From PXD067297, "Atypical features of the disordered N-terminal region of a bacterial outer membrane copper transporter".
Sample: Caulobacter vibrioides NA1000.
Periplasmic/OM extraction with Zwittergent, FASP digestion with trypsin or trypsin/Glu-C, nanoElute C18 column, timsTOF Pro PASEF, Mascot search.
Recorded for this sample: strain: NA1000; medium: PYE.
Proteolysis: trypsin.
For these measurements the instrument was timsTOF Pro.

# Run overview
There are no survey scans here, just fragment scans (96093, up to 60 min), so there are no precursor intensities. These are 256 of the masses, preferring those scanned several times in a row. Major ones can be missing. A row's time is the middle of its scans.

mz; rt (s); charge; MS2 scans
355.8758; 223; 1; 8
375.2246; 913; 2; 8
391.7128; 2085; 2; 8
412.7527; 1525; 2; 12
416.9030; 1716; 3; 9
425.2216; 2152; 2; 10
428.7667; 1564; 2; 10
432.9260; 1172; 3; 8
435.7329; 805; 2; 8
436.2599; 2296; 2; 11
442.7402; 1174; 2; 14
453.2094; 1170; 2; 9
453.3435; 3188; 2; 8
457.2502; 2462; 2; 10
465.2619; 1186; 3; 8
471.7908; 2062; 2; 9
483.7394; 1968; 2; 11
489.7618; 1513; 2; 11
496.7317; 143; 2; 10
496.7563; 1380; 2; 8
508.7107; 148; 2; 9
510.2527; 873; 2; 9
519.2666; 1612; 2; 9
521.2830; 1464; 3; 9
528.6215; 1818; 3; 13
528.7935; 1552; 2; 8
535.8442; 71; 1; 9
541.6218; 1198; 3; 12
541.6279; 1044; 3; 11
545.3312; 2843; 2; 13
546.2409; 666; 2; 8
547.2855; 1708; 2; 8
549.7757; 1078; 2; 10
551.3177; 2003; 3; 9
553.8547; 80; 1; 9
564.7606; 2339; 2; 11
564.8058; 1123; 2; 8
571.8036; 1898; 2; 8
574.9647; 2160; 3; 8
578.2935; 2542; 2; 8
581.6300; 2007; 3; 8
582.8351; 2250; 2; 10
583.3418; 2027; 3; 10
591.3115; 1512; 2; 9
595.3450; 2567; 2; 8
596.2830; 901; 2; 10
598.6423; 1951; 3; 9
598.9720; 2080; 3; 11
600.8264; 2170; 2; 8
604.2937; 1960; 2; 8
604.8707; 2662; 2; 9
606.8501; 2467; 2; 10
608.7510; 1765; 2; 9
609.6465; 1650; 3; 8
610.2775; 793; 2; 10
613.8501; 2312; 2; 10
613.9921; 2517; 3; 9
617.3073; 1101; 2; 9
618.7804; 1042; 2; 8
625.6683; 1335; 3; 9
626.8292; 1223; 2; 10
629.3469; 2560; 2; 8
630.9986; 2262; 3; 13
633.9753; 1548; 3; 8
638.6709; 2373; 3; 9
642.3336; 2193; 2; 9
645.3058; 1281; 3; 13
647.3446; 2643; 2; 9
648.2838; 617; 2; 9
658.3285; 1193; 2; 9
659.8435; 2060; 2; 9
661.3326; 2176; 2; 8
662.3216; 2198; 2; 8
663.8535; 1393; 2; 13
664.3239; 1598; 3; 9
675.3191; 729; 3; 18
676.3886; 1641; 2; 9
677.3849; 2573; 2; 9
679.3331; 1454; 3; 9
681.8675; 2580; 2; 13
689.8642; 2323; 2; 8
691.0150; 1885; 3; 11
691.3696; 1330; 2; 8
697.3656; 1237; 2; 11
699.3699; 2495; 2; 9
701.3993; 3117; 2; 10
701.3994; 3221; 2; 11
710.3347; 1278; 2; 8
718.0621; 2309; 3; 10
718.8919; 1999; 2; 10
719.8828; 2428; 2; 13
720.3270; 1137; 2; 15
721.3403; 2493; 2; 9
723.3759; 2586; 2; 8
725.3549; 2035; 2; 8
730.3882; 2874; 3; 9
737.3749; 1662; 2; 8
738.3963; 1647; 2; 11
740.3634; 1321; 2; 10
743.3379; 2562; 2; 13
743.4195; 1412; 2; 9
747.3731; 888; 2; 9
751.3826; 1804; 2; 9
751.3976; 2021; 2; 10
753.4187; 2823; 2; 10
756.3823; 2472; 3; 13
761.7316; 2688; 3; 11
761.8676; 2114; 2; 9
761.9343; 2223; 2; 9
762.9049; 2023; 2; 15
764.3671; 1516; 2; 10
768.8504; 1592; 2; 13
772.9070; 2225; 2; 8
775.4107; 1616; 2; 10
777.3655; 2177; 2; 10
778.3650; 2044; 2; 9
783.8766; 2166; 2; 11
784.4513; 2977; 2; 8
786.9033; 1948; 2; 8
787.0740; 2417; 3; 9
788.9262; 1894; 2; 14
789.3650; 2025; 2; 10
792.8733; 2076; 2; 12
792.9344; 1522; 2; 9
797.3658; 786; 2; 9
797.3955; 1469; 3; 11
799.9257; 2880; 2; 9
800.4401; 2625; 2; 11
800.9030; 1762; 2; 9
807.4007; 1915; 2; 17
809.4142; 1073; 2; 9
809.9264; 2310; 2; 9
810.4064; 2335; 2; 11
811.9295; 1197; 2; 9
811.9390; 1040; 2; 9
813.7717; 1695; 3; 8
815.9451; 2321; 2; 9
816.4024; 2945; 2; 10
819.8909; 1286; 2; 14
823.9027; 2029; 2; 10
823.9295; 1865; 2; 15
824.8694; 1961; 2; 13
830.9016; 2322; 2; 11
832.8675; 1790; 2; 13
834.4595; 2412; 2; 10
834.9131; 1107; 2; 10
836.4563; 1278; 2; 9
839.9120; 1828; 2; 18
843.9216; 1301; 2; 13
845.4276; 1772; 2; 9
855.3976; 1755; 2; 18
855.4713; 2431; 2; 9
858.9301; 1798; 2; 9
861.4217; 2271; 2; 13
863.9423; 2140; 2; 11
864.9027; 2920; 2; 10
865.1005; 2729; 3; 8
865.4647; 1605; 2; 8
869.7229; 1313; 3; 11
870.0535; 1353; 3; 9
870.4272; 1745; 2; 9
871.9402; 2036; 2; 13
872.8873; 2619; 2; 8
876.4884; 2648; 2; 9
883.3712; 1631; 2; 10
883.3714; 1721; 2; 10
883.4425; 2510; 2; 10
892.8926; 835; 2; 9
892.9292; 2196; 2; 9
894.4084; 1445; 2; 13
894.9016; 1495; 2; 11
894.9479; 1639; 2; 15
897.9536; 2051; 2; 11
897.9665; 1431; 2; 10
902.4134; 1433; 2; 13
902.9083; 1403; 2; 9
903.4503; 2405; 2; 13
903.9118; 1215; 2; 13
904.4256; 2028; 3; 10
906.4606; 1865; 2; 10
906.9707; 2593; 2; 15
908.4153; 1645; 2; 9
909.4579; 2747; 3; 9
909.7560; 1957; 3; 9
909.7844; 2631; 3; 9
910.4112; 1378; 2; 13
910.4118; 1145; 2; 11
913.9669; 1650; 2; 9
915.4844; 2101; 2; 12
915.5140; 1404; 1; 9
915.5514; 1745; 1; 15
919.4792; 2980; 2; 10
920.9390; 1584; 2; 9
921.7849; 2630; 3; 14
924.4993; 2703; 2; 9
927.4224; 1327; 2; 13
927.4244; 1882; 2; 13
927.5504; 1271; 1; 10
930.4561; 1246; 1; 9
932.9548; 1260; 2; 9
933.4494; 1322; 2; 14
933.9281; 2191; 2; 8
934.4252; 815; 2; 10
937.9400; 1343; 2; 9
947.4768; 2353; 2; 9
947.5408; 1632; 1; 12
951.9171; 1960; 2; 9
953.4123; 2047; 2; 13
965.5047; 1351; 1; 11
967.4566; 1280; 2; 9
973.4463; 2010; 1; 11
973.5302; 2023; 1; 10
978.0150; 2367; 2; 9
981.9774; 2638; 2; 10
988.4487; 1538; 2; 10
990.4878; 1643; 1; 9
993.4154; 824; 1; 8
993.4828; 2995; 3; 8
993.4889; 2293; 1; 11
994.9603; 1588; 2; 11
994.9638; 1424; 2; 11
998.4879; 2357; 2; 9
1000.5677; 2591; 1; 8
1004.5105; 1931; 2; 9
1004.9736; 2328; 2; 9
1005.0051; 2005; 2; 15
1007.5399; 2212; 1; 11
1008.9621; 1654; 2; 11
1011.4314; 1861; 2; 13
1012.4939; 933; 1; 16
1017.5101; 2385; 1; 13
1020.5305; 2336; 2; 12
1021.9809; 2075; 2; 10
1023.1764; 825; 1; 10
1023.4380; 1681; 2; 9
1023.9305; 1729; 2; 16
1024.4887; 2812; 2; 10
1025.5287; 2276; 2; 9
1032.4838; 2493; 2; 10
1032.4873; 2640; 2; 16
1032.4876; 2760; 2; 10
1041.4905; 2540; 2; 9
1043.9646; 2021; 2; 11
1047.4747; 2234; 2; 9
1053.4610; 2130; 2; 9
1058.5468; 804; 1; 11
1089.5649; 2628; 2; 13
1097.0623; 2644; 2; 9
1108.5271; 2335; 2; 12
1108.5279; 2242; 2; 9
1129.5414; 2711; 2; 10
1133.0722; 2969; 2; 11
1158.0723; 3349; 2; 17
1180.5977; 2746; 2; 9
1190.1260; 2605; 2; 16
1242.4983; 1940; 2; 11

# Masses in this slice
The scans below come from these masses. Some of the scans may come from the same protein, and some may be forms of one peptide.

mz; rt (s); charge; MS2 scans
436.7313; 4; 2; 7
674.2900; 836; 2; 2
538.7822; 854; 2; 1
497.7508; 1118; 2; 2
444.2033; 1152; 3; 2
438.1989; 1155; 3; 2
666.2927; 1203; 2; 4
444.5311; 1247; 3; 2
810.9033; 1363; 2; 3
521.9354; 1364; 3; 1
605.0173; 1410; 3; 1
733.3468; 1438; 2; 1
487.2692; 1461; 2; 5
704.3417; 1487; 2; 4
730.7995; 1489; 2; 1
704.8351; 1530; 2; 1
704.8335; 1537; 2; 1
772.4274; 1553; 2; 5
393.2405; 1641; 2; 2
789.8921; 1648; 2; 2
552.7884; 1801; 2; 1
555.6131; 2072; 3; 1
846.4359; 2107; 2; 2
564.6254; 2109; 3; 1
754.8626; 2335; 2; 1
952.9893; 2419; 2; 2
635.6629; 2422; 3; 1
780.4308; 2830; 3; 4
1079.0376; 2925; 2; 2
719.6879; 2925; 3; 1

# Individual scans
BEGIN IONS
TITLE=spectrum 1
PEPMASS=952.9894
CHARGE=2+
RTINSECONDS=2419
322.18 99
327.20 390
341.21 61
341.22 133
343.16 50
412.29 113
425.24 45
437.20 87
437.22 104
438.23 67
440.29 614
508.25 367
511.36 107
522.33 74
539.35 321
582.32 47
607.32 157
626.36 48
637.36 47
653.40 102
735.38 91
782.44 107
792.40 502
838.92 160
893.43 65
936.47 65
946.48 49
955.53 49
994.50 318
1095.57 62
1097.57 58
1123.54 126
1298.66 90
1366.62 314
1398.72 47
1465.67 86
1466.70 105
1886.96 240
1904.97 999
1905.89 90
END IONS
Suggested sequence: VNLIVNEETTGQVADFR
Posterior probability: 99%
Source protein: 4-hydroxyphenylpyruvate dioxygenase (CCNA_02616, A0A0H3CB33)
Fragment annotation:
ion	m/z
y2	322.18
b3	327.20
internal VNE	343.16
a4	412.29
y3	437.22
y8-H2O++	438.23
b4	440.29
y4	508.25
a5	511.36
b5-NH3	522.33
b5	539.35
y5	607.32
b6	653.40
y6	735.38
b7	782.44
y7	792.40
y8	893.43
y9	994.50
b10-H2O	1095.57
y10	1123.54
b12	1298.66
y12	1366.62
y13	1465.67
parent	1904.97

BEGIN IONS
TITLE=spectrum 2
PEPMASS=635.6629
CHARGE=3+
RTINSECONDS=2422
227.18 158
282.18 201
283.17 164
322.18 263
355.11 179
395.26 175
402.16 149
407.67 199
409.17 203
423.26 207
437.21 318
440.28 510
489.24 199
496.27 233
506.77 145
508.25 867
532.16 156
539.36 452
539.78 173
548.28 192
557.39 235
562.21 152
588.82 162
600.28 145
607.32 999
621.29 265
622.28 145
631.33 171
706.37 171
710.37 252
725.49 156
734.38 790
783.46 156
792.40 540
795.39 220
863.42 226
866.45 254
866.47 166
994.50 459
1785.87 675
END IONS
The same neutral mass as scan 1, in a different charge state and at about the same time. The peaks in common include that scan's b4, b5, y2, y3, y4, y5, y7 and y9.
Suggested sequence: VNLIVNEETTGQVADFR
Posterior probability: 99%
Source protein: 4-hydroxyphenylpyruvate dioxygenase (CCNA_02616, A0A0H3CB33)
Fragment annotation:
ion	m/z
internal LI	227.18
y2	322.18
b4-NH3	423.26
y3	437.21
b4	440.28
y9-NH3++	489.24
y4	508.25
b5	539.36
y5	607.32
y7	792.40
y9	994.50

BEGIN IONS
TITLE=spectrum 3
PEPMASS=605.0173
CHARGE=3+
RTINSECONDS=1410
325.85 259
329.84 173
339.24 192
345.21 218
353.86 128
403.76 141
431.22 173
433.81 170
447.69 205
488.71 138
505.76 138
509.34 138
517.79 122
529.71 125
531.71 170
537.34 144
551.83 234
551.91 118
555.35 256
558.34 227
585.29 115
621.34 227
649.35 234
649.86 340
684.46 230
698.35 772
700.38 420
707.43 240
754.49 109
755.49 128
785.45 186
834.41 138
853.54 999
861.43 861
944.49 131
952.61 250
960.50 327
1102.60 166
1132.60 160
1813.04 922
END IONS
Suggested sequence: IRDAGANYVVAKPITPK
Posterior probability: 90%
Source protein: Single domain receiver protein CleA (cleA, A0A0H3C5X2)
Fragment annotation:
ion	m/z
internal KPI	339.24
y3	345.21
b8++	431.22
y5-H2O	537.34
y5	555.35
y10++	558.34
b12-NH3++	621.34
b7	698.35
y7	754.49
b15++	785.45
y8	853.54
b8	861.43
y9	952.61
b9	960.50
parent	1813.04

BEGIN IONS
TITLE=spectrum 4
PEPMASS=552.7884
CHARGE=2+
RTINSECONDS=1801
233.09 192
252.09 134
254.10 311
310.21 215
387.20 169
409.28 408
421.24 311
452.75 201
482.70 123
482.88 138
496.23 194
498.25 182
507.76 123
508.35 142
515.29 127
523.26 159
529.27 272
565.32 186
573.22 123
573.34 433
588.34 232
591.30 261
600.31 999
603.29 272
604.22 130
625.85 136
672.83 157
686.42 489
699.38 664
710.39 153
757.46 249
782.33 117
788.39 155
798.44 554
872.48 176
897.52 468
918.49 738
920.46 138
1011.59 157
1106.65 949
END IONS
Suggested sequence: MTDALLPSTR
Posterior probability: 90%
Source protein: Single domain receiver protein CleA (cleA, A0A0H3C5X2)
Fragment annotation:
ion	m/z
b2	233.09
y5	573.34
y6	686.42
y7	757.46
y8	872.48

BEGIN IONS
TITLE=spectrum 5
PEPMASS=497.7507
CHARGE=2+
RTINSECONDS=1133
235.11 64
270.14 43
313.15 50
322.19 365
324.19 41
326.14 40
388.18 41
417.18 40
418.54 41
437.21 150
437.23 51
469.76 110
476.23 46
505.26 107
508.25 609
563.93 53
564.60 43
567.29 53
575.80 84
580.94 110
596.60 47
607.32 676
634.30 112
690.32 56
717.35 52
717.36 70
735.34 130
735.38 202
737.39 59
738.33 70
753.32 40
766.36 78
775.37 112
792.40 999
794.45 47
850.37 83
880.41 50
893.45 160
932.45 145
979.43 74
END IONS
Relative to scan 1, the neutral mass is about 910.48 Da lighter. Recurring here: that scan's y2, y3, y4, y5, y6, y7 and y8. Moved by the same mass: scan 1's b12 to 388.18 (b4 here).
Suggested sequence: TTGQVADFR
Posterior probability: 99%
Source protein: 4-hydroxyphenylpyruvate dioxygenase (CCNA_02616, A0A0H3CB33)
Fragment annotation:
ion	m/z
y2	322.19
b4	388.18
y3	437.21
y4	508.25
y5	607.32
y6-H2O	717.36
y6	735.38
y7-NH3	775.37
y7	792.40
y8	893.45

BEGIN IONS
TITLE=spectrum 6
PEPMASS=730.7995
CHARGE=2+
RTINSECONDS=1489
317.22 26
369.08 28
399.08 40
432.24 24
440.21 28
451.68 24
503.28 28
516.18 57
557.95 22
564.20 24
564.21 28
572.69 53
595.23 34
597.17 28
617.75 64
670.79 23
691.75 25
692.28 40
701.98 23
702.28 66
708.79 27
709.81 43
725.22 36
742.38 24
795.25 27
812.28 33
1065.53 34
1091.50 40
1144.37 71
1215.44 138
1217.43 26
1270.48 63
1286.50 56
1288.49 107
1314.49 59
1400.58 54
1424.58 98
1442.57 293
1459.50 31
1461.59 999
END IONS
Suggested sequence: VENAEQAYADAVK with an iron(III) ion in place of three protons (+52.911 Da) (unlocalised)
Posterior probability: 40%
Source protein: 4-hydroxyphenylpyruvate dioxygenase (CCNA_02616, A0A0H3CB33), if the peptide is right
Fragment annotation:
ion	m/z
y3	317.22
y4	432.24
y5	503.28
b7	795.25
y10	1065.53
b10	1144.37
b12	1314.49

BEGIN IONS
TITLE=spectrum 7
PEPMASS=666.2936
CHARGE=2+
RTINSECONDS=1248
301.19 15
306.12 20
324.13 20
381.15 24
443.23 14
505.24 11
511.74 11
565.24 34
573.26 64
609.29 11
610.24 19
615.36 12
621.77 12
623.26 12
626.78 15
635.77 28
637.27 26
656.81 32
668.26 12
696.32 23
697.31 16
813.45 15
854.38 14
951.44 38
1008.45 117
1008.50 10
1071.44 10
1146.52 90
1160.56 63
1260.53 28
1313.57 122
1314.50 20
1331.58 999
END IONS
Suggested sequence: ADHGPSAN(+0.98)GMAFR
Posterior probability: 75%
Source protein: 4-hydroxyphenylpyruvate dioxygenase (CCNA_02616, A0A0H3CB33), if the peptide is right
Fragment annotation:
ion	m/z
b3-H2O	306.12
b3	324.13
b4	381.15
b6	565.24
y11++	573.26
y12-H2O++	621.77
y8	854.38
y9	951.44
y10	1008.45
y12	1260.53
parent	1331.58

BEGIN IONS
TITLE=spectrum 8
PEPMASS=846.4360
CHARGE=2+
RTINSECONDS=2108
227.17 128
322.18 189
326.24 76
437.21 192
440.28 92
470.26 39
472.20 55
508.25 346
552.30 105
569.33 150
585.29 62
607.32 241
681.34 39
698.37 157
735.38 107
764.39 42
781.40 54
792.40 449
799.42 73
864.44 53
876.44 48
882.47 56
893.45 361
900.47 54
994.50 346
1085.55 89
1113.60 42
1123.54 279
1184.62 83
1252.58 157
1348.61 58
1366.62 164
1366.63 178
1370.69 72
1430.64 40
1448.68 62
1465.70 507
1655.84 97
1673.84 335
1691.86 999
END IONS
Relative to scan 1, this peptide measures about 213.11 Da lighter. Shared peaks include that scan's y5, y6, y7, y8, y9, y10, y12 and y13. Moved by the same mass: that scan's b4 to 227.17 (b2 here), b5 to 326.24 (b3 here), b6 to 440.28 (b4 here), b7 to 569.33 (b5 here), b12 to 1085.55 (b10 here).
Suggested sequence: LIVNEETTGQVADFR
Posterior probability: 99%
Source protein: 4-hydroxyphenylpyruvate dioxygenase (CCNA_02616, A0A0H3CB33)
Fragment annotation:
ion	m/z
b2	227.17
y2	322.18
b3	326.24
y3	437.21
b4	440.28
internal VNEE	472.20
y4	508.25
b5-NH3	552.30
b5	569.33
y5	607.32
b6-NH3	681.34
b6	698.37
y6	735.38
b7-H2O	781.40
y7	792.40
b7	799.42
y8-NH3	876.44
b8-H2O	882.47
y8	893.45
b8	900.47
y9	994.50
b10	1085.55
y10	1123.54
b11	1184.62
y11	1252.58
y12-H2O	1348.61
y12	1366.62
b13	1370.69
y13-NH3	1448.68
y13	1465.70
parent	1691.86

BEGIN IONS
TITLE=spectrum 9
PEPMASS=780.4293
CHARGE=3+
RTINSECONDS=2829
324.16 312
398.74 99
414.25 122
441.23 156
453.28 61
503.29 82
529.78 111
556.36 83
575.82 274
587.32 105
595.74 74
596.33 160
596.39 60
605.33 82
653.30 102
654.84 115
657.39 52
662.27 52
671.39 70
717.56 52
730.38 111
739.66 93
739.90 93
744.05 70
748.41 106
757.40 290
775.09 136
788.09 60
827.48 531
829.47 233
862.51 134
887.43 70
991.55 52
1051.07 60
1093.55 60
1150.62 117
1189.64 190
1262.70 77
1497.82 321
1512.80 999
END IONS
Suggested sequence: KPGAVFVQPPEPTEISPFSALK
Posterior probability: 60%
Source protein: DNA-binding protein (CCNA_01430, A0A0H3C6I2), if the peptide is right
Fragment annotation:
ion	m/z
internal PPE	324.16
b5	453.28
b11++	575.82
b14-H2O++	730.38
b8	827.48
y8	862.51
y9	991.55
b11	1150.62
y11	1189.64
y14	1512.80

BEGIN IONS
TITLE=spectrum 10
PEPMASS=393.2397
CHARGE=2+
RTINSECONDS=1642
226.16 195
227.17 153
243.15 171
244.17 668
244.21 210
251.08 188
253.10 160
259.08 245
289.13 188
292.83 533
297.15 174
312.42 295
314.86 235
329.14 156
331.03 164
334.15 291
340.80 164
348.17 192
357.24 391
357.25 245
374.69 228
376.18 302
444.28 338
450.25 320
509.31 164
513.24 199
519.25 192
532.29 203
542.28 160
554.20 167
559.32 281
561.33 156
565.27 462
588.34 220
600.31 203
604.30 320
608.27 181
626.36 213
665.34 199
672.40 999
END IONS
Suggested sequence: ILDSLPK
Posterior probability: 98%
Source protein: C4-dicarboxylate transport protein (CCNA_00264, A0A0H3C369)
Fragment annotation:
ion	m/z
y2-H2O	226.16
b2	227.17
y2	244.17
y3	357.25
y4	444.28
y5-NH3	542.28
y5	559.32
y6	672.40

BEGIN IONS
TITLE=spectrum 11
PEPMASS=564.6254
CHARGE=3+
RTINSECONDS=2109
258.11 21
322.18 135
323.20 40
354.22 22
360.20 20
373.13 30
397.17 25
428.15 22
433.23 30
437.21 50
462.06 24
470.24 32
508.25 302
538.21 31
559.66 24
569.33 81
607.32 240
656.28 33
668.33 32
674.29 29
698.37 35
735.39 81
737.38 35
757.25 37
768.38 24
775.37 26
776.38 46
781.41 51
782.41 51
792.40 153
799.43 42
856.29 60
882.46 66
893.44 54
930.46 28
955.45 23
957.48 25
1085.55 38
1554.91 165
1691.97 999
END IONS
The same neutral mass as scan 8, at another charge and at about the same time. Recurring here: scan 8's b10, y2, y3, y4, y5, y6, y7 and y8.
Suggested sequence: LIVNEETTGQVADFR
Posterior probability: 99%
Source protein: 4-hydroxyphenylpyruvate dioxygenase (CCNA_02616, A0A0H3CB33)
Fragment annotation:
ion	m/z
y2	322.18
internal NEE	373.13
y3	437.21
y4	508.25
b5	569.33
y5	607.32
b6	698.37
y6	735.39
y7-NH3	775.37
b7-H2O	781.41
b7-NH3	782.41
y7	792.40
b7	799.43
b8-H2O	882.46
y8	893.44
b9	957.48
b10	1085.55

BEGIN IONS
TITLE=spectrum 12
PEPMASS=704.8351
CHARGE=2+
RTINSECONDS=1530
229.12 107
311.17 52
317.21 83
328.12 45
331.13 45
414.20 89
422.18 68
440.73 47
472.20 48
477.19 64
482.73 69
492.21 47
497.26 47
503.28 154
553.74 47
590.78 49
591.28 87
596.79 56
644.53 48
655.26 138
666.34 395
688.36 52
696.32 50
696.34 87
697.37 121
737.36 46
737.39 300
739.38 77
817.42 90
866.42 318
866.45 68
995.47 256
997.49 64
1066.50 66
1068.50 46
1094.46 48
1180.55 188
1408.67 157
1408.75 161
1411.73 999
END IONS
Suggested sequence: VENAEQ(+0.98)AYADAVK
Posterior probability: 99%
Source protein: 4-hydroxyphenylpyruvate dioxygenase (CCNA_02616, A0A0H3CB33)
Fragment annotation:
ion	m/z
b2	229.12
y3	317.21
b4	414.20
y5	503.28
y11++	590.78
b6-NH3	655.26
y6	666.34
parent-NH3++	696.32
y7	737.39
y8	866.42
y9	995.47
y10	1066.50
y11	1180.55
parent	1408.67

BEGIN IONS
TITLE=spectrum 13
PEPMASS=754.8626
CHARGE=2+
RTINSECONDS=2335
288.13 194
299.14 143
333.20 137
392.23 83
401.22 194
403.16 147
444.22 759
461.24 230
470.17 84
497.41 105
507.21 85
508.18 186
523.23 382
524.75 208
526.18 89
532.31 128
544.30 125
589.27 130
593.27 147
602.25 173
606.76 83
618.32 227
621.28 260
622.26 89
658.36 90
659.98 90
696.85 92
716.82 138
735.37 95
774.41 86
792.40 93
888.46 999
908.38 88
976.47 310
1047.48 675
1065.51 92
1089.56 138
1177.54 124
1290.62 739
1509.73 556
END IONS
Suggested sequence: AFIEC(+57.02)PTFVGPDR
Posterior probability: 90%
Source protein: Single domain receiver protein CleA (cleA, A0A0H3C5X2)
Fragment annotation:
ion	m/z
internal FVGP	401.22
internal IEC(+57.02)	403.16
y4	444.22
b4	461.24
y9++	524.75
y10++	589.27
a5	593.27
b5	621.28
y8	888.46
b9-H2O	1047.48
b9	1065.51
y10	1177.54
y11	1290.62

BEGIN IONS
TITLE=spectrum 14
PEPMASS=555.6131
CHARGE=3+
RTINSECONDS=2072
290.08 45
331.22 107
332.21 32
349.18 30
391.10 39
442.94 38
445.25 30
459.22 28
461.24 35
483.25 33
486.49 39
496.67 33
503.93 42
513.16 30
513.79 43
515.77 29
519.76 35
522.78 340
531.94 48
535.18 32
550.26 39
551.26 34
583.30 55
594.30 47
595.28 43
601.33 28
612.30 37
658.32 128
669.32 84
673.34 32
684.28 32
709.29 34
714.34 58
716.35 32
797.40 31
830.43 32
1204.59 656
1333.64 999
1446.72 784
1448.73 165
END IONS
Relative to scan 13, this peptide measures about 156.11 Da heavier. Shared peaks include that scan's b4. Moved by the same mass: scan 13's y10 to 1333.64 (y11 here), y11 to 1446.72 (y12 here).
Suggested sequence: AFIEC(+57.02)PTFVGPDRR
Posterior probability: 90%
Source protein: Single domain receiver protein CleA (cleA, A0A0H3C5X2)
Fragment annotation:
ion	m/z
internal EC(+57.02)	290.08
y2	331.22
internal PTFV	445.25
b4	461.24
y9++	522.78
y5-NH3	583.30
y11-H2O++	658.32
y13++	797.40
y10	1204.59
y11	1333.64
y12	1446.72

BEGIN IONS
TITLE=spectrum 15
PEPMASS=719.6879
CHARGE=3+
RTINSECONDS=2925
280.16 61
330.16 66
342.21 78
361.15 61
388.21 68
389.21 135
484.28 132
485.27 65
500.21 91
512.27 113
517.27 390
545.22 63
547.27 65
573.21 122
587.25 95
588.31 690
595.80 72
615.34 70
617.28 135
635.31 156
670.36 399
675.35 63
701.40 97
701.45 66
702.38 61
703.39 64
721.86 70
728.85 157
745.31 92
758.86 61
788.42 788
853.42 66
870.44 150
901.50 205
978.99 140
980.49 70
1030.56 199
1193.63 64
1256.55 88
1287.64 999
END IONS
Suggested sequence: AEPLTTAWPC(+57.02)EISLAQVDR
Posterior probability: 90%
Source protein: DNA-binding protein (CCNA_01430, A0A0H3C6I2)
Fragment annotation:
ion	m/z
y3	389.21
a5	484.28
b5	512.27
y4	517.27
internal WPC(+57.02)E	573.21
internal PC(+57.02)EIS	587.25
y5	588.31
y10++	595.80
y11-H2O++	635.31
internal PLTTAW	670.36
y6	701.40
y12-NH3++	728.85
y7	788.42
b8	870.44
y8	901.50
y17++	978.99
y9	1030.56
b11	1256.55
y11	1287.64

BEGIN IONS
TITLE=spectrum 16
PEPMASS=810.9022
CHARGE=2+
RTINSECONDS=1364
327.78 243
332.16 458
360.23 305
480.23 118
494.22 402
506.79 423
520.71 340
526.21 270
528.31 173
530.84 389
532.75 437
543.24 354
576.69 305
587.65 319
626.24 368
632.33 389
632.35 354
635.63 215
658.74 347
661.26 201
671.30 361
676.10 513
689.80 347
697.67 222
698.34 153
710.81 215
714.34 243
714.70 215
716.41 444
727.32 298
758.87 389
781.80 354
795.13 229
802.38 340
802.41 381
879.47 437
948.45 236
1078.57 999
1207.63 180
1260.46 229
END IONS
Suggested sequence: VENAEQAYADAVK(+57.02)R
Posterior probability: 40%
Source protein: 4-hydroxyphenylpyruvate dioxygenase (CCNA_02616, A0A0H3CB33), if the peptide is right
Fragment annotation:
ion	m/z
y2	360.23
b5-NH3	526.21
b5	543.24
b6	671.30
y6	716.41
parent-NH3++	802.38
y7	879.47
y9	1078.57
y10	1207.63

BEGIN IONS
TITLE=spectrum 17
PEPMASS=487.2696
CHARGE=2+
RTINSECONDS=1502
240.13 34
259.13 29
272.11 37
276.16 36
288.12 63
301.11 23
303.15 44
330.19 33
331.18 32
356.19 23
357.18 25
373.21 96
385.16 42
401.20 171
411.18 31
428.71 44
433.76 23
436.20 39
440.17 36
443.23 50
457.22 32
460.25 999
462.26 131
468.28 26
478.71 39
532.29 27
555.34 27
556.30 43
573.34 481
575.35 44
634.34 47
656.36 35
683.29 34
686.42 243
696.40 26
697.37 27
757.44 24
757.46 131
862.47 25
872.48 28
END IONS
Compared with scan 4, this peptide measures about 131.04 Da lighter. Recurring here: that scan's y5, y6, y7 and y8.
Suggested sequence: TDALLPSTR
Posterior probability: 99%
Source protein: Single domain receiver protein CleA (cleA, A0A0H3C5X2)
Fragment annotation:
ion	m/z
y2	276.16
b3	288.12
a4	373.21
b4	401.20
y4-NH3	443.23
y4	460.25
y5-H2O	555.34
y5-NH3	556.30
y5	573.34
y6	686.42
y7	757.46
y8	872.48

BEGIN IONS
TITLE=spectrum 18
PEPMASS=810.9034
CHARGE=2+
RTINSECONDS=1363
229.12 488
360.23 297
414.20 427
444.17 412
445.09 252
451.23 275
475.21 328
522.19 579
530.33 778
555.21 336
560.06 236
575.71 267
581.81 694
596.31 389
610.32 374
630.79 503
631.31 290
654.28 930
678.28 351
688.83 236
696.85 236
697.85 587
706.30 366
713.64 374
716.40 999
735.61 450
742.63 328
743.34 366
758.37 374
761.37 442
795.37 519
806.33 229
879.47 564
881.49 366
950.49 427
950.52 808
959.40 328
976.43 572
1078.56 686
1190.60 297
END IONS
Relative to scan 12, this peptide measures about 212.14 Da heavier. Recurring here: that scan's b2 and b4. Shifted by that mass, divided by the ion's charge: that scan's y8 to 1078.56 (y9 here), y11++ to 696.85 (y12++ here).
Suggested sequence: VENAEQAYADAVK(+57.02)R
Posterior probability: 70%
Source protein: 4-hydroxyphenylpyruvate dioxygenase (CCNA_02616, A0A0H3CB33), if the peptide is right
Fragment annotation:
ion	m/z
b2	229.12
y2	360.23
b4	414.20
y4	530.33
y11-NH3++	631.31
b6-NH3	654.28
y12++	696.85
y6	716.40
y13++	761.37
y7	879.47
y8	950.52
b9-NH3	959.40
b9	976.43
y9	1078.56
y10-NH3	1190.60

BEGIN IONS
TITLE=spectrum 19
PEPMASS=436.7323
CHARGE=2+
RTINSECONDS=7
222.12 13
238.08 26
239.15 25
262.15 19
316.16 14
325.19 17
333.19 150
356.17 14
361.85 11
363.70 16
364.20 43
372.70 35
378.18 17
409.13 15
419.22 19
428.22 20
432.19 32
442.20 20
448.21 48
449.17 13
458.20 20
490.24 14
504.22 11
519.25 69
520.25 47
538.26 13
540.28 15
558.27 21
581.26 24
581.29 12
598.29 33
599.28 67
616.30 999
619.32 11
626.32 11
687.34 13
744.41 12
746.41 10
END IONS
Suggested sequence: GAKPADASR
Posterior probability: 99%
Source protein: 4-hydroxyphenylpyruvate dioxygenase (CCNA_02616, A0A0H3CB33)
Fragment annotation:
ion	m/z
b3-H2O	239.15
y2	262.15
y3-NH3	316.16
y3	333.19
y7-H2O++	363.70
y7-NH3++	364.20
y7++	372.70
parent-NH3++	428.22
y4	448.21
y5	519.25
b6	540.28
y6-H2O	598.29
y6-NH3	599.28
y6	616.30
y7	744.41

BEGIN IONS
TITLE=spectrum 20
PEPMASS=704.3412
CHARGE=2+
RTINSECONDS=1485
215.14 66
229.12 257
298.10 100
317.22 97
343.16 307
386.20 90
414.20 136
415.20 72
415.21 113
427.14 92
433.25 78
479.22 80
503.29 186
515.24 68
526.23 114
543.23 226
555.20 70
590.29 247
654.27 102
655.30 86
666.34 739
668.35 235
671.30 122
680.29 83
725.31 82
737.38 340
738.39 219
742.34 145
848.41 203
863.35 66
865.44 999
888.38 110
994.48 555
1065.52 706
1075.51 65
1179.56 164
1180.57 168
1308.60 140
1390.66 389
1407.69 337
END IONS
Compared with scan 12, the neutral mass is about 0.99 Da lighter. Recurring here: scan 12's b2, b4, y3, y5, y6 and y7. Moved by the same mass, divided by the ion's charge: scan 12's y8 to 865.44, y9 to 994.48, y10 to 1065.52, y11 to 1179.56, y11++ to 590.29.
Suggested sequence: VENAEQAYADAVK
Posterior probability: 99%
Source protein: 4-hydroxyphenylpyruvate dioxygenase (CCNA_02616, A0A0H3CB33)
Fragment annotation:
ion	m/z
b2	229.12
y3	317.22
b3	343.16
a4	386.20
b4	414.20
y5	503.29
b5	543.23
y11++	590.29
b6-NH3	654.27
y6	666.34
b6	671.30
b7-NH3	725.31
y7	737.38
b7	742.34
y8-NH3	848.41
y8	865.44
b8-NH3	888.38
y9	994.48
y10	1065.52
y11	1179.56
y11 iso1	1180.57
y12	1308.60

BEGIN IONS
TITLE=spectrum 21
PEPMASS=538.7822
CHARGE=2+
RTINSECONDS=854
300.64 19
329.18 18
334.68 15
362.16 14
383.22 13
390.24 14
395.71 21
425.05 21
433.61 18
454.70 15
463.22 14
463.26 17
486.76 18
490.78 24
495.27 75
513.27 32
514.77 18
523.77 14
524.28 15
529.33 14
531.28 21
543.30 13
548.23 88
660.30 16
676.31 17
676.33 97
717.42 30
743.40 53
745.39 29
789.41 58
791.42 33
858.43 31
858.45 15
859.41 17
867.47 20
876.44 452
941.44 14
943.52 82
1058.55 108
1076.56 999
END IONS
Suggested sequence: SLSLKREED
Posterior probability: 99%
Source protein: DNA-binding protein (CCNA_01430, A0A0H3C6I2)
Fragment annotation:
ion	m/z
b8-H2O++	463.26
y8-NH3++	486.76
y8++	495.27
b5	529.33
y4	548.23
y5	676.33
y6	789.41
y7-H2O	858.43
y7-NH3	859.41
y7	876.44
b8	943.52
parent	1076.56

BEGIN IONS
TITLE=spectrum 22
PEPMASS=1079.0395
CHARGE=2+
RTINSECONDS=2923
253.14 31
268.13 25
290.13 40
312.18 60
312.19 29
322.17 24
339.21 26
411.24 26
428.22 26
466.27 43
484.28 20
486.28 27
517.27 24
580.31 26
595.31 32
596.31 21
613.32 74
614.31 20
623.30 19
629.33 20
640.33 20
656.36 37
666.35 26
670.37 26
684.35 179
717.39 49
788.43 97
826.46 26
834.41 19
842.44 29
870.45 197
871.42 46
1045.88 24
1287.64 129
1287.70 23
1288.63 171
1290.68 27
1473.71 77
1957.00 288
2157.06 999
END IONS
The same neutral mass as scan 15, in a different charge state and at about the same time. The peaks in common include that scan's b8, y4, y7 and y11.
Suggested sequence: AEPLTTAWPC(+57.02)EISLAQVDR
Posterior probability: 90%
Source protein: DNA-binding protein (CCNA_01430, A0A0H3C6I2)
Fragment annotation:
ion	m/z
internal PLT	312.19
internal PLTTA	484.28
y4	517.27
b6-H2O	595.31
b6	613.32
a7	656.36
b7-H2O	666.35
b7	684.35
y7	788.43
a8	842.44
b8	870.45
y11	1287.64
y11 iso1	1288.63
y12	1473.71
y17	1957.00
parent	2157.06

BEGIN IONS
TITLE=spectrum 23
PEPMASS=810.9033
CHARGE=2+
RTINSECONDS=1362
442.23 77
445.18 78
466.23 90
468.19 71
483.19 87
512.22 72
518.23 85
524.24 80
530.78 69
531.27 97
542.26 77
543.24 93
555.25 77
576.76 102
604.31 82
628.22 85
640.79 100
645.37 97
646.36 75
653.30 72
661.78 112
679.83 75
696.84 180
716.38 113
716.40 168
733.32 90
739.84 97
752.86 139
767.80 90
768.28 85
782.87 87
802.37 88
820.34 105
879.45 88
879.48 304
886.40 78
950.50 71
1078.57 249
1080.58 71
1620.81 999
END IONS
Compared with scan 20, the neutral mass is about 213.12 Da heavier. The peaks in common include that scan's b5. Shifted by that mass, divided by the ion's charge: that scan's y5 to 716.40 (y6 here), y6 to 879.48 (y7 here), y7 to 950.50 (y8 here), y8 to 1078.57 (y9 here), y11++ to 696.84 (y12++ here).
Suggested sequence: VENAEQAYADAVK(+57.02)R
Posterior probability: 70%
Source protein: 4-hydroxyphenylpyruvate dioxygenase (CCNA_02616, A0A0H3CB33), if the peptide is right
Fragment annotation:
ion	m/z
y9-H2O++	530.78
y9-NH3++	531.27
b5	543.24
y10++	604.31
y5	645.37
b6-H2O	653.30
y12++	696.84
y6	716.40
y13-NH3++	752.86
y7	879.48
y8	950.50
y9	1078.57

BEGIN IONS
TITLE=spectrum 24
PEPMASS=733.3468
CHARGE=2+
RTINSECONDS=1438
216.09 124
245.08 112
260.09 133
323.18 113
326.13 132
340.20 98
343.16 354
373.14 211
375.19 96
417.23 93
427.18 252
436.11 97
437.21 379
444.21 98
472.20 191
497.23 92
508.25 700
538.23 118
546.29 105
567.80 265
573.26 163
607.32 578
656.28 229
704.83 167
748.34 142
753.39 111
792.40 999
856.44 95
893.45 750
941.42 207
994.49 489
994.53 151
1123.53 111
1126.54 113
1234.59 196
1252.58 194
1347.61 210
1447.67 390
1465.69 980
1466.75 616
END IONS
Relative to scan 11, the neutral mass is about 226.18 Da lighter. Shared peaks include that scan's y3, y4, y5, y7 and y8. Moved by the same mass: that scan's b5 to 343.16 (b3 here), b6 to 472.20 (b4 here), b7 to 573.26 (b5 here).
Suggested sequence: VNEETTGQVADFR
Posterior probability: 99%
Source protein: 4-hydroxyphenylpyruvate dioxygenase (CCNA_02616, A0A0H3CB33)
Fragment annotation:
ion	m/z
b3-NH3	326.13
b3	343.16
internal NEE	373.14
y3	437.21
a4	444.21
b4	472.20
y4	508.25
b5	573.26
y5	607.32
b6-H2O	656.28
y7	792.40
y8	893.45
b9-NH3	941.42
y9	994.49
y10	1123.53
y11	1252.58
parent	1465.69

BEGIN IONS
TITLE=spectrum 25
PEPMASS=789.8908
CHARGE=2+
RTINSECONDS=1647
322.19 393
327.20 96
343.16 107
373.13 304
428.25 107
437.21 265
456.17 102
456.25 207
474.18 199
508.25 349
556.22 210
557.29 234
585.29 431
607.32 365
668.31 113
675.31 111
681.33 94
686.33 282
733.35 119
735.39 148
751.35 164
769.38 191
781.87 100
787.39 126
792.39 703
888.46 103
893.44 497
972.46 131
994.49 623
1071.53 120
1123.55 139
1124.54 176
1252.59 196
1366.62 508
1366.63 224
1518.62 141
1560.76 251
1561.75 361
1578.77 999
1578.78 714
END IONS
Compared with scan 11, this peptide measures about 113.09 Da lighter. Shared peaks include that scan's y2, y3, y4, y5, y6, y7 and y8. Moved by the same mass: scan 11's b5 to 456.25 (b4 here), b6 to 585.29 (b5 here), b7 to 686.33 (b6 here), b10 to 972.46 (b9 here).
Suggested sequence: IVNEETTGQVADFR
Posterior probability: 99%
Source protein: 4-hydroxyphenylpyruvate dioxygenase (CCNA_02616, A0A0H3CB33)
Fragment annotation:
ion	m/z
y2	322.19
b3	327.20
internal VNE	343.16
internal NEE	373.13
a4	428.25
y3	437.21
b4	456.25
internal NEET	474.18
y4	508.25
a5	557.29
b5	585.29
y5	607.32
y12-NH3++	675.31
b6	686.33
y13++	733.35
y6	735.39
b7-H2O	769.38
b7	787.39
y7	792.39
y8	893.44
b9	972.46
y9	994.49
b10	1071.53
y10	1123.55
y10 iso1	1124.54
y11	1252.59
y12	1366.62
parent	1578.77

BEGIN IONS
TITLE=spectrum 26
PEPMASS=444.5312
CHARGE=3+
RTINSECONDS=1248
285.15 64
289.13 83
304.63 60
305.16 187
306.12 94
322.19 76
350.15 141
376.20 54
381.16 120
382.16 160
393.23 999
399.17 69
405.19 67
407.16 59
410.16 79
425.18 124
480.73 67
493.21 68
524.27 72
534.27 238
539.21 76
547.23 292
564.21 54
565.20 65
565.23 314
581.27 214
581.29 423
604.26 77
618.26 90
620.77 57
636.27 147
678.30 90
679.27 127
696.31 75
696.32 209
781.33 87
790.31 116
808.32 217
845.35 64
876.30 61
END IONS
Suggested sequence: ADHGPSAN(+0.98)GMAFR
Posterior probability: 99%
Source protein: 4-hydroxyphenylpyruvate dioxygenase (CCNA_02616, A0A0H3CB33)
Fragment annotation:
ion	m/z
y2-NH3	305.16
b3-H2O	306.12
y2	322.19
y3-NH3	376.20
b4	381.16
y3	393.23
y4	524.27
b6-H2O	547.23
b6	565.23
y5	581.29
b7-H2O	618.26
b7	636.27
y6-NH3	679.27
y6	696.31
b9-H2O	790.31
b9	808.32

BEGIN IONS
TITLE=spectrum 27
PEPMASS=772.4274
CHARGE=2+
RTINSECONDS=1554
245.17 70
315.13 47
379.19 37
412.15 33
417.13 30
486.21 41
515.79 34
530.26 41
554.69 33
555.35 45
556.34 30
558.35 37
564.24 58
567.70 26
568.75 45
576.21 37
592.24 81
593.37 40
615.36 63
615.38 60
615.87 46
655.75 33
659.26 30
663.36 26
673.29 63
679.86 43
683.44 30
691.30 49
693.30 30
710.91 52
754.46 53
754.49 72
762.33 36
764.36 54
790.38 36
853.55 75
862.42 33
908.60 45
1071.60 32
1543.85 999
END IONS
Against scan 3, the neutral mass is about 269.19 Da lighter. Shared peaks include that scan's y5, y7, y8 and y10++. Moved by the same mass: that scan's b8 to 592.24 (b6 here), b9 to 691.30 (b7 here).
Suggested sequence: DAGANYVVAKPITPK
Posterior probability: 99%
Source protein: Single domain receiver protein CleA (cleA, A0A0H3C5X2)
Fragment annotation:
ion	m/z
b4	315.13
b5-NH3	412.15
y5	555.35
y10++	558.35
a6	564.24
b6	592.24
y11++	615.38
b7-H2O	673.29
y6	683.44
b7	691.30
y7	754.49
b8	790.38
y8	853.55
parent	1543.85

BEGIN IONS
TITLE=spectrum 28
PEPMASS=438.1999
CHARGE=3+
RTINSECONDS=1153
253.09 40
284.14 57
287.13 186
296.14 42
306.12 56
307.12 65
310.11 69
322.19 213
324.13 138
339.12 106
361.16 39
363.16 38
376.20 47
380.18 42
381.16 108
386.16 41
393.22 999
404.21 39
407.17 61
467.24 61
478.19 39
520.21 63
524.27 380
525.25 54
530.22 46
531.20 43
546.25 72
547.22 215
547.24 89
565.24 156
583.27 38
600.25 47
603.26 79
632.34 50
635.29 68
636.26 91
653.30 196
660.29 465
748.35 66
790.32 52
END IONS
Suggested sequence: unknown

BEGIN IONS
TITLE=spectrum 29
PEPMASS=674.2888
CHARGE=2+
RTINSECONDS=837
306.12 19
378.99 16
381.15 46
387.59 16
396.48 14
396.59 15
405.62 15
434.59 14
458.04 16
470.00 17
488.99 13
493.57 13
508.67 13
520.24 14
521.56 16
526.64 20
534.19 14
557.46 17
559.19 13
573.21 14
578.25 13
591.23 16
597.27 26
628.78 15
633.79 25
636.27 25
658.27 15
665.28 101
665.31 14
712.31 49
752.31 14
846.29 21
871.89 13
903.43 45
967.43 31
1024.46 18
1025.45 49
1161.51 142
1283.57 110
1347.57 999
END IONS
Against scan 26, this peptide measures about 15.99 Da heavier. Shared peaks include that scan's b4 and b7. Moved by the same mass: that scan's y5 to 597.27, y6 to 712.31.
Suggested sequence: ADHGPSAN(+0.98)GM(+15.99)AFR
Posterior probability: 70%
Source protein: 4-hydroxyphenylpyruvate dioxygenase (CCNA_02616, A0A0H3CB33), if the peptide is right
Fragment annotation:
ion	m/z
b3-H2O	306.12
b4	381.15
y5	597.27
b7	636.27
parent-H2O++	665.28
y6	712.31
y9-CH4SO	903.43
y9	967.43
y10	1024.46
y11	1161.51
parent	1347.57

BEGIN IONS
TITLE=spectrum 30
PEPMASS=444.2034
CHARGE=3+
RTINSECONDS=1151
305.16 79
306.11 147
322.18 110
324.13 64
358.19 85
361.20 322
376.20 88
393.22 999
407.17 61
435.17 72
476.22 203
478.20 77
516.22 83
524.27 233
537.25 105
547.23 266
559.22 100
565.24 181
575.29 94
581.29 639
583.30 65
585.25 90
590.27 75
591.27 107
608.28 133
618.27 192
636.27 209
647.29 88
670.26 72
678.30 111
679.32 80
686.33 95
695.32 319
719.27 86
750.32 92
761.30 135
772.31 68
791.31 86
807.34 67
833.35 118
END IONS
Compared with scan 26, the neutral mass is about 0.98 Da lighter. The peaks in common include that scan's b6, b7, y2, y3, y4 and y5. Moved by the same mass: that scan's b9 to 807.34.
Suggested sequence: ADHGPSANGMAFR
Posterior probability: 99%
Source protein: 4-hydroxyphenylpyruvate dioxygenase (CCNA_02616, A0A0H3CB33)
Fragment annotation:
ion	m/z
y2-NH3	305.16
y2	322.18
b3	324.13
y3-NH3	376.20
y3	393.22
internal DHGP	407.17
b5	478.20
y4	524.27
b6-H2O	547.23
b6	565.24
y5	581.29
a7	608.28
b7-H2O	618.27
b7	636.27
y6-NH3	678.30
b8	750.32
b9	807.34

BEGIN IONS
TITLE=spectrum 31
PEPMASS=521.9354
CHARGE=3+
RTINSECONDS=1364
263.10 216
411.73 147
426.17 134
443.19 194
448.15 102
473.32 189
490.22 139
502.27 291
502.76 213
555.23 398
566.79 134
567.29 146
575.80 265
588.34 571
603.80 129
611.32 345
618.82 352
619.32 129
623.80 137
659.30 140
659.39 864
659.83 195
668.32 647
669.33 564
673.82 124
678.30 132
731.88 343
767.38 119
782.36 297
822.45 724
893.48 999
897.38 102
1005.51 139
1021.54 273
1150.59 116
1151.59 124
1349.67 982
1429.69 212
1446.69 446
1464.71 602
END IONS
Against scan 20, this peptide measures about 156.12 Da heavier. Shifted by that mass: scan 20's y6 to 822.45 (y7 here), y7 to 893.48 (y8 here), y8 to 1021.54 (y9 here), y9 to 1150.59 (y10 here), y12 to 1464.71 (y13 here).
Suggested sequence: VENAEQAYADAVKR
Posterior probability: 90%
Source protein: 4-hydroxyphenylpyruvate dioxygenase (CCNA_02616, A0A0H3CB33)
Fragment annotation:
ion	m/z
y7++	411.73
internal NAEQ	443.19
y4	473.32
y9-H2O++	502.27
y9-NH3++	502.76
y10-H2O++	566.79
y10-H2O++ iso1	567.29
y10++	575.80
y5	588.34
y11++	611.32
y6	659.39
y12-NH3++	659.83
y7	822.45
y8	893.48
y9	1021.54
y10	1150.59
y10 iso1	1151.59
y13-H2O	1446.69
y13	1464.71

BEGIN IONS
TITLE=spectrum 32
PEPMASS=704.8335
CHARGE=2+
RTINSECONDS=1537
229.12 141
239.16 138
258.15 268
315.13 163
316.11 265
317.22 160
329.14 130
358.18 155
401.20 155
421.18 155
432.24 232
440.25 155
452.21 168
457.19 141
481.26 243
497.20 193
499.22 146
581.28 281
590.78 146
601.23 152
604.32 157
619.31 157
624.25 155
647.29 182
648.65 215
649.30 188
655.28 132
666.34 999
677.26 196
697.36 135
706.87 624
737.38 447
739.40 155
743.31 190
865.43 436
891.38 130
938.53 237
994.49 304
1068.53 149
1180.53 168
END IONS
Same precursor as scan 12 and at about the same time. A modification may sit on another residue here, which would move the fragments between the two sites. The peaks in common include scan 12's b2, y3, y6, y7, y11 and y11++.
Suggested sequence: VEN(+0.98)AEQAYADAVK
Posterior probability: 98%
Source protein: 4-hydroxyphenylpyruvate dioxygenase (CCNA_02616, A0A0H3CB33)
Fragment annotation:
ion	m/z
b2	229.12
y3	317.22
internal AEQ	329.14
y4	432.24
y11++	590.78
y6	666.34
y7	737.38
b7	743.31
y8	865.43
y9	994.49
y11	1180.53

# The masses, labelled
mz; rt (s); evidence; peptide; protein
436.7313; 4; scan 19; GAKPADASR; 4-hydroxyphenylpyruvate dioxygenase (A0A0H3CB33)
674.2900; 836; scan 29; ADHGPSAN(+0.98)GM(+15.99)AFR (uncertain); 4-hydroxyphenylpyruvate dioxygenase (A0A0H3CB33), if the peptide is right
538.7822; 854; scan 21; SLSLKREED; DNA-binding protein (A0A0H3C6I2)
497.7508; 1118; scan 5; TTGQVADFR; 4-hydroxyphenylpyruvate dioxygenase (A0A0H3CB33)
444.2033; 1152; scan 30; ADHGPSANGMAFR; 4-hydroxyphenylpyruvate dioxygenase (A0A0H3CB33)
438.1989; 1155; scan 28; unknown; -
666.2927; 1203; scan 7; ADHGPSAN(+0.98)GMAFR (uncertain); 4-hydroxyphenylpyruvate dioxygenase (A0A0H3CB33), if the peptide is right
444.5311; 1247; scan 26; ADHGPSAN(+0.98)GMAFR; 4-hydroxyphenylpyruvate dioxygenase (A0A0H3CB33)
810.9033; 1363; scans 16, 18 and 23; VENAEQAYADAVK(+57.02)R (uncertain); 4-hydroxyphenylpyruvate dioxygenase (A0A0H3CB33), if the peptide is right
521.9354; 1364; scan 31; VENAEQAYADAVKR; 4-hydroxyphenylpyruvate dioxygenase (A0A0H3CB33)
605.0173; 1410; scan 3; IRDAGANYVVAKPITPK; cleA
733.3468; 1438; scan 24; VNEETTGQVADFR; 4-hydroxyphenylpyruvate dioxygenase (A0A0H3CB33)
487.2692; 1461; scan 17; TDALLPSTR; cleA
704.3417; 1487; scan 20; VENAEQAYADAVK; 4-hydroxyphenylpyruvate dioxygenase (A0A0H3CB33)
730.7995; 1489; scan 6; VENAEQAYADAVK and an iron(III) ion in place of three protons (+52.911 Da), position not fixed by the fragments (only a guess); 4-hydroxyphenylpyruvate dioxygenase (A0A0H3CB33), if the peptide is right
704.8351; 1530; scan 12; VENAEQ(+0.98)AYADAVK; 4-hydroxyphenylpyruvate dioxygenase (A0A0H3CB33)
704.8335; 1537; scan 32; VEN(+0.98)AEQAYADAVK; 4-hydroxyphenylpyruvate dioxygenase (A0A0H3CB33)
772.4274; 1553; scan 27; DAGANYVVAKPITPK; cleA
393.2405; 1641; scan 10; ILDSLPK; C4-dicarboxylate transport protein (A0A0H3C369)
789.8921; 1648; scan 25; IVNEETTGQVADFR; 4-hydroxyphenylpyruvate dioxygenase (A0A0H3CB33)
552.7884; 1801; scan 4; MTDALLPSTR; cleA
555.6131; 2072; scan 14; AFIEC(+57.02)PTFVGPDRR; cleA
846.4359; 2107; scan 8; LIVNEETTGQVADFR; 4-hydroxyphenylpyruvate dioxygenase (A0A0H3CB33)
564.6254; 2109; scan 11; LIVNEETTGQVADFR; 4-hydroxyphenylpyruvate dioxygenase (A0A0H3CB33)
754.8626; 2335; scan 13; AFIEC(+57.02)PTFVGPDR; cleA
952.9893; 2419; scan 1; VNLIVNEETTGQVADFR; 4-hydroxyphenylpyruvate dioxygenase (A0A0H3CB33)
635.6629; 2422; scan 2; VNLIVNEETTGQVADFR; 4-hydroxyphenylpyruvate dioxygenase (A0A0H3CB33)
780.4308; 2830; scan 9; KPGAVFVQPPEPTEISPFSALK (uncertain); DNA-binding protein (A0A0H3C6I2), if the peptide is right
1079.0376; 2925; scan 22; AEPLTTAWPC(+57.02)EISLAQVDR; DNA-binding protein (A0A0H3C6I2)
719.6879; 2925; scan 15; AEPLTTAWPC(+57.02)EISLAQVDR; DNA-binding protein (A0A0H3C6I2)

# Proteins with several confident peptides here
- Scans 1, 2, 5, 8, 11, 12, 19, 20, 24, 25, 26, 30, 31 and 32: 9 peptides of 4-hydroxyphenylpyruvate dioxygenase (CCNA_02616, A0A0H3CB33). These scans cover residues 56-108 of its 357 residues. Scans 6, 7, 16, 18, 23 and 29 may belong here too.
- Scans 3, 4, 13, 14, 17 and 27: 6 peptides of Single domain receiver protein CleA (cleA, A0A0H3C5X2). These scans cover residues 1-10, 110-126 and 141-154 of its 200 residues.
- Scans 15, 21 and 22: 2 peptides of DNA-binding protein (CCNA_01430, A0A0H3C6I2). These scans cover residues 2-20 and 171-179 of its 179 residues. Scan 9 may belong here too.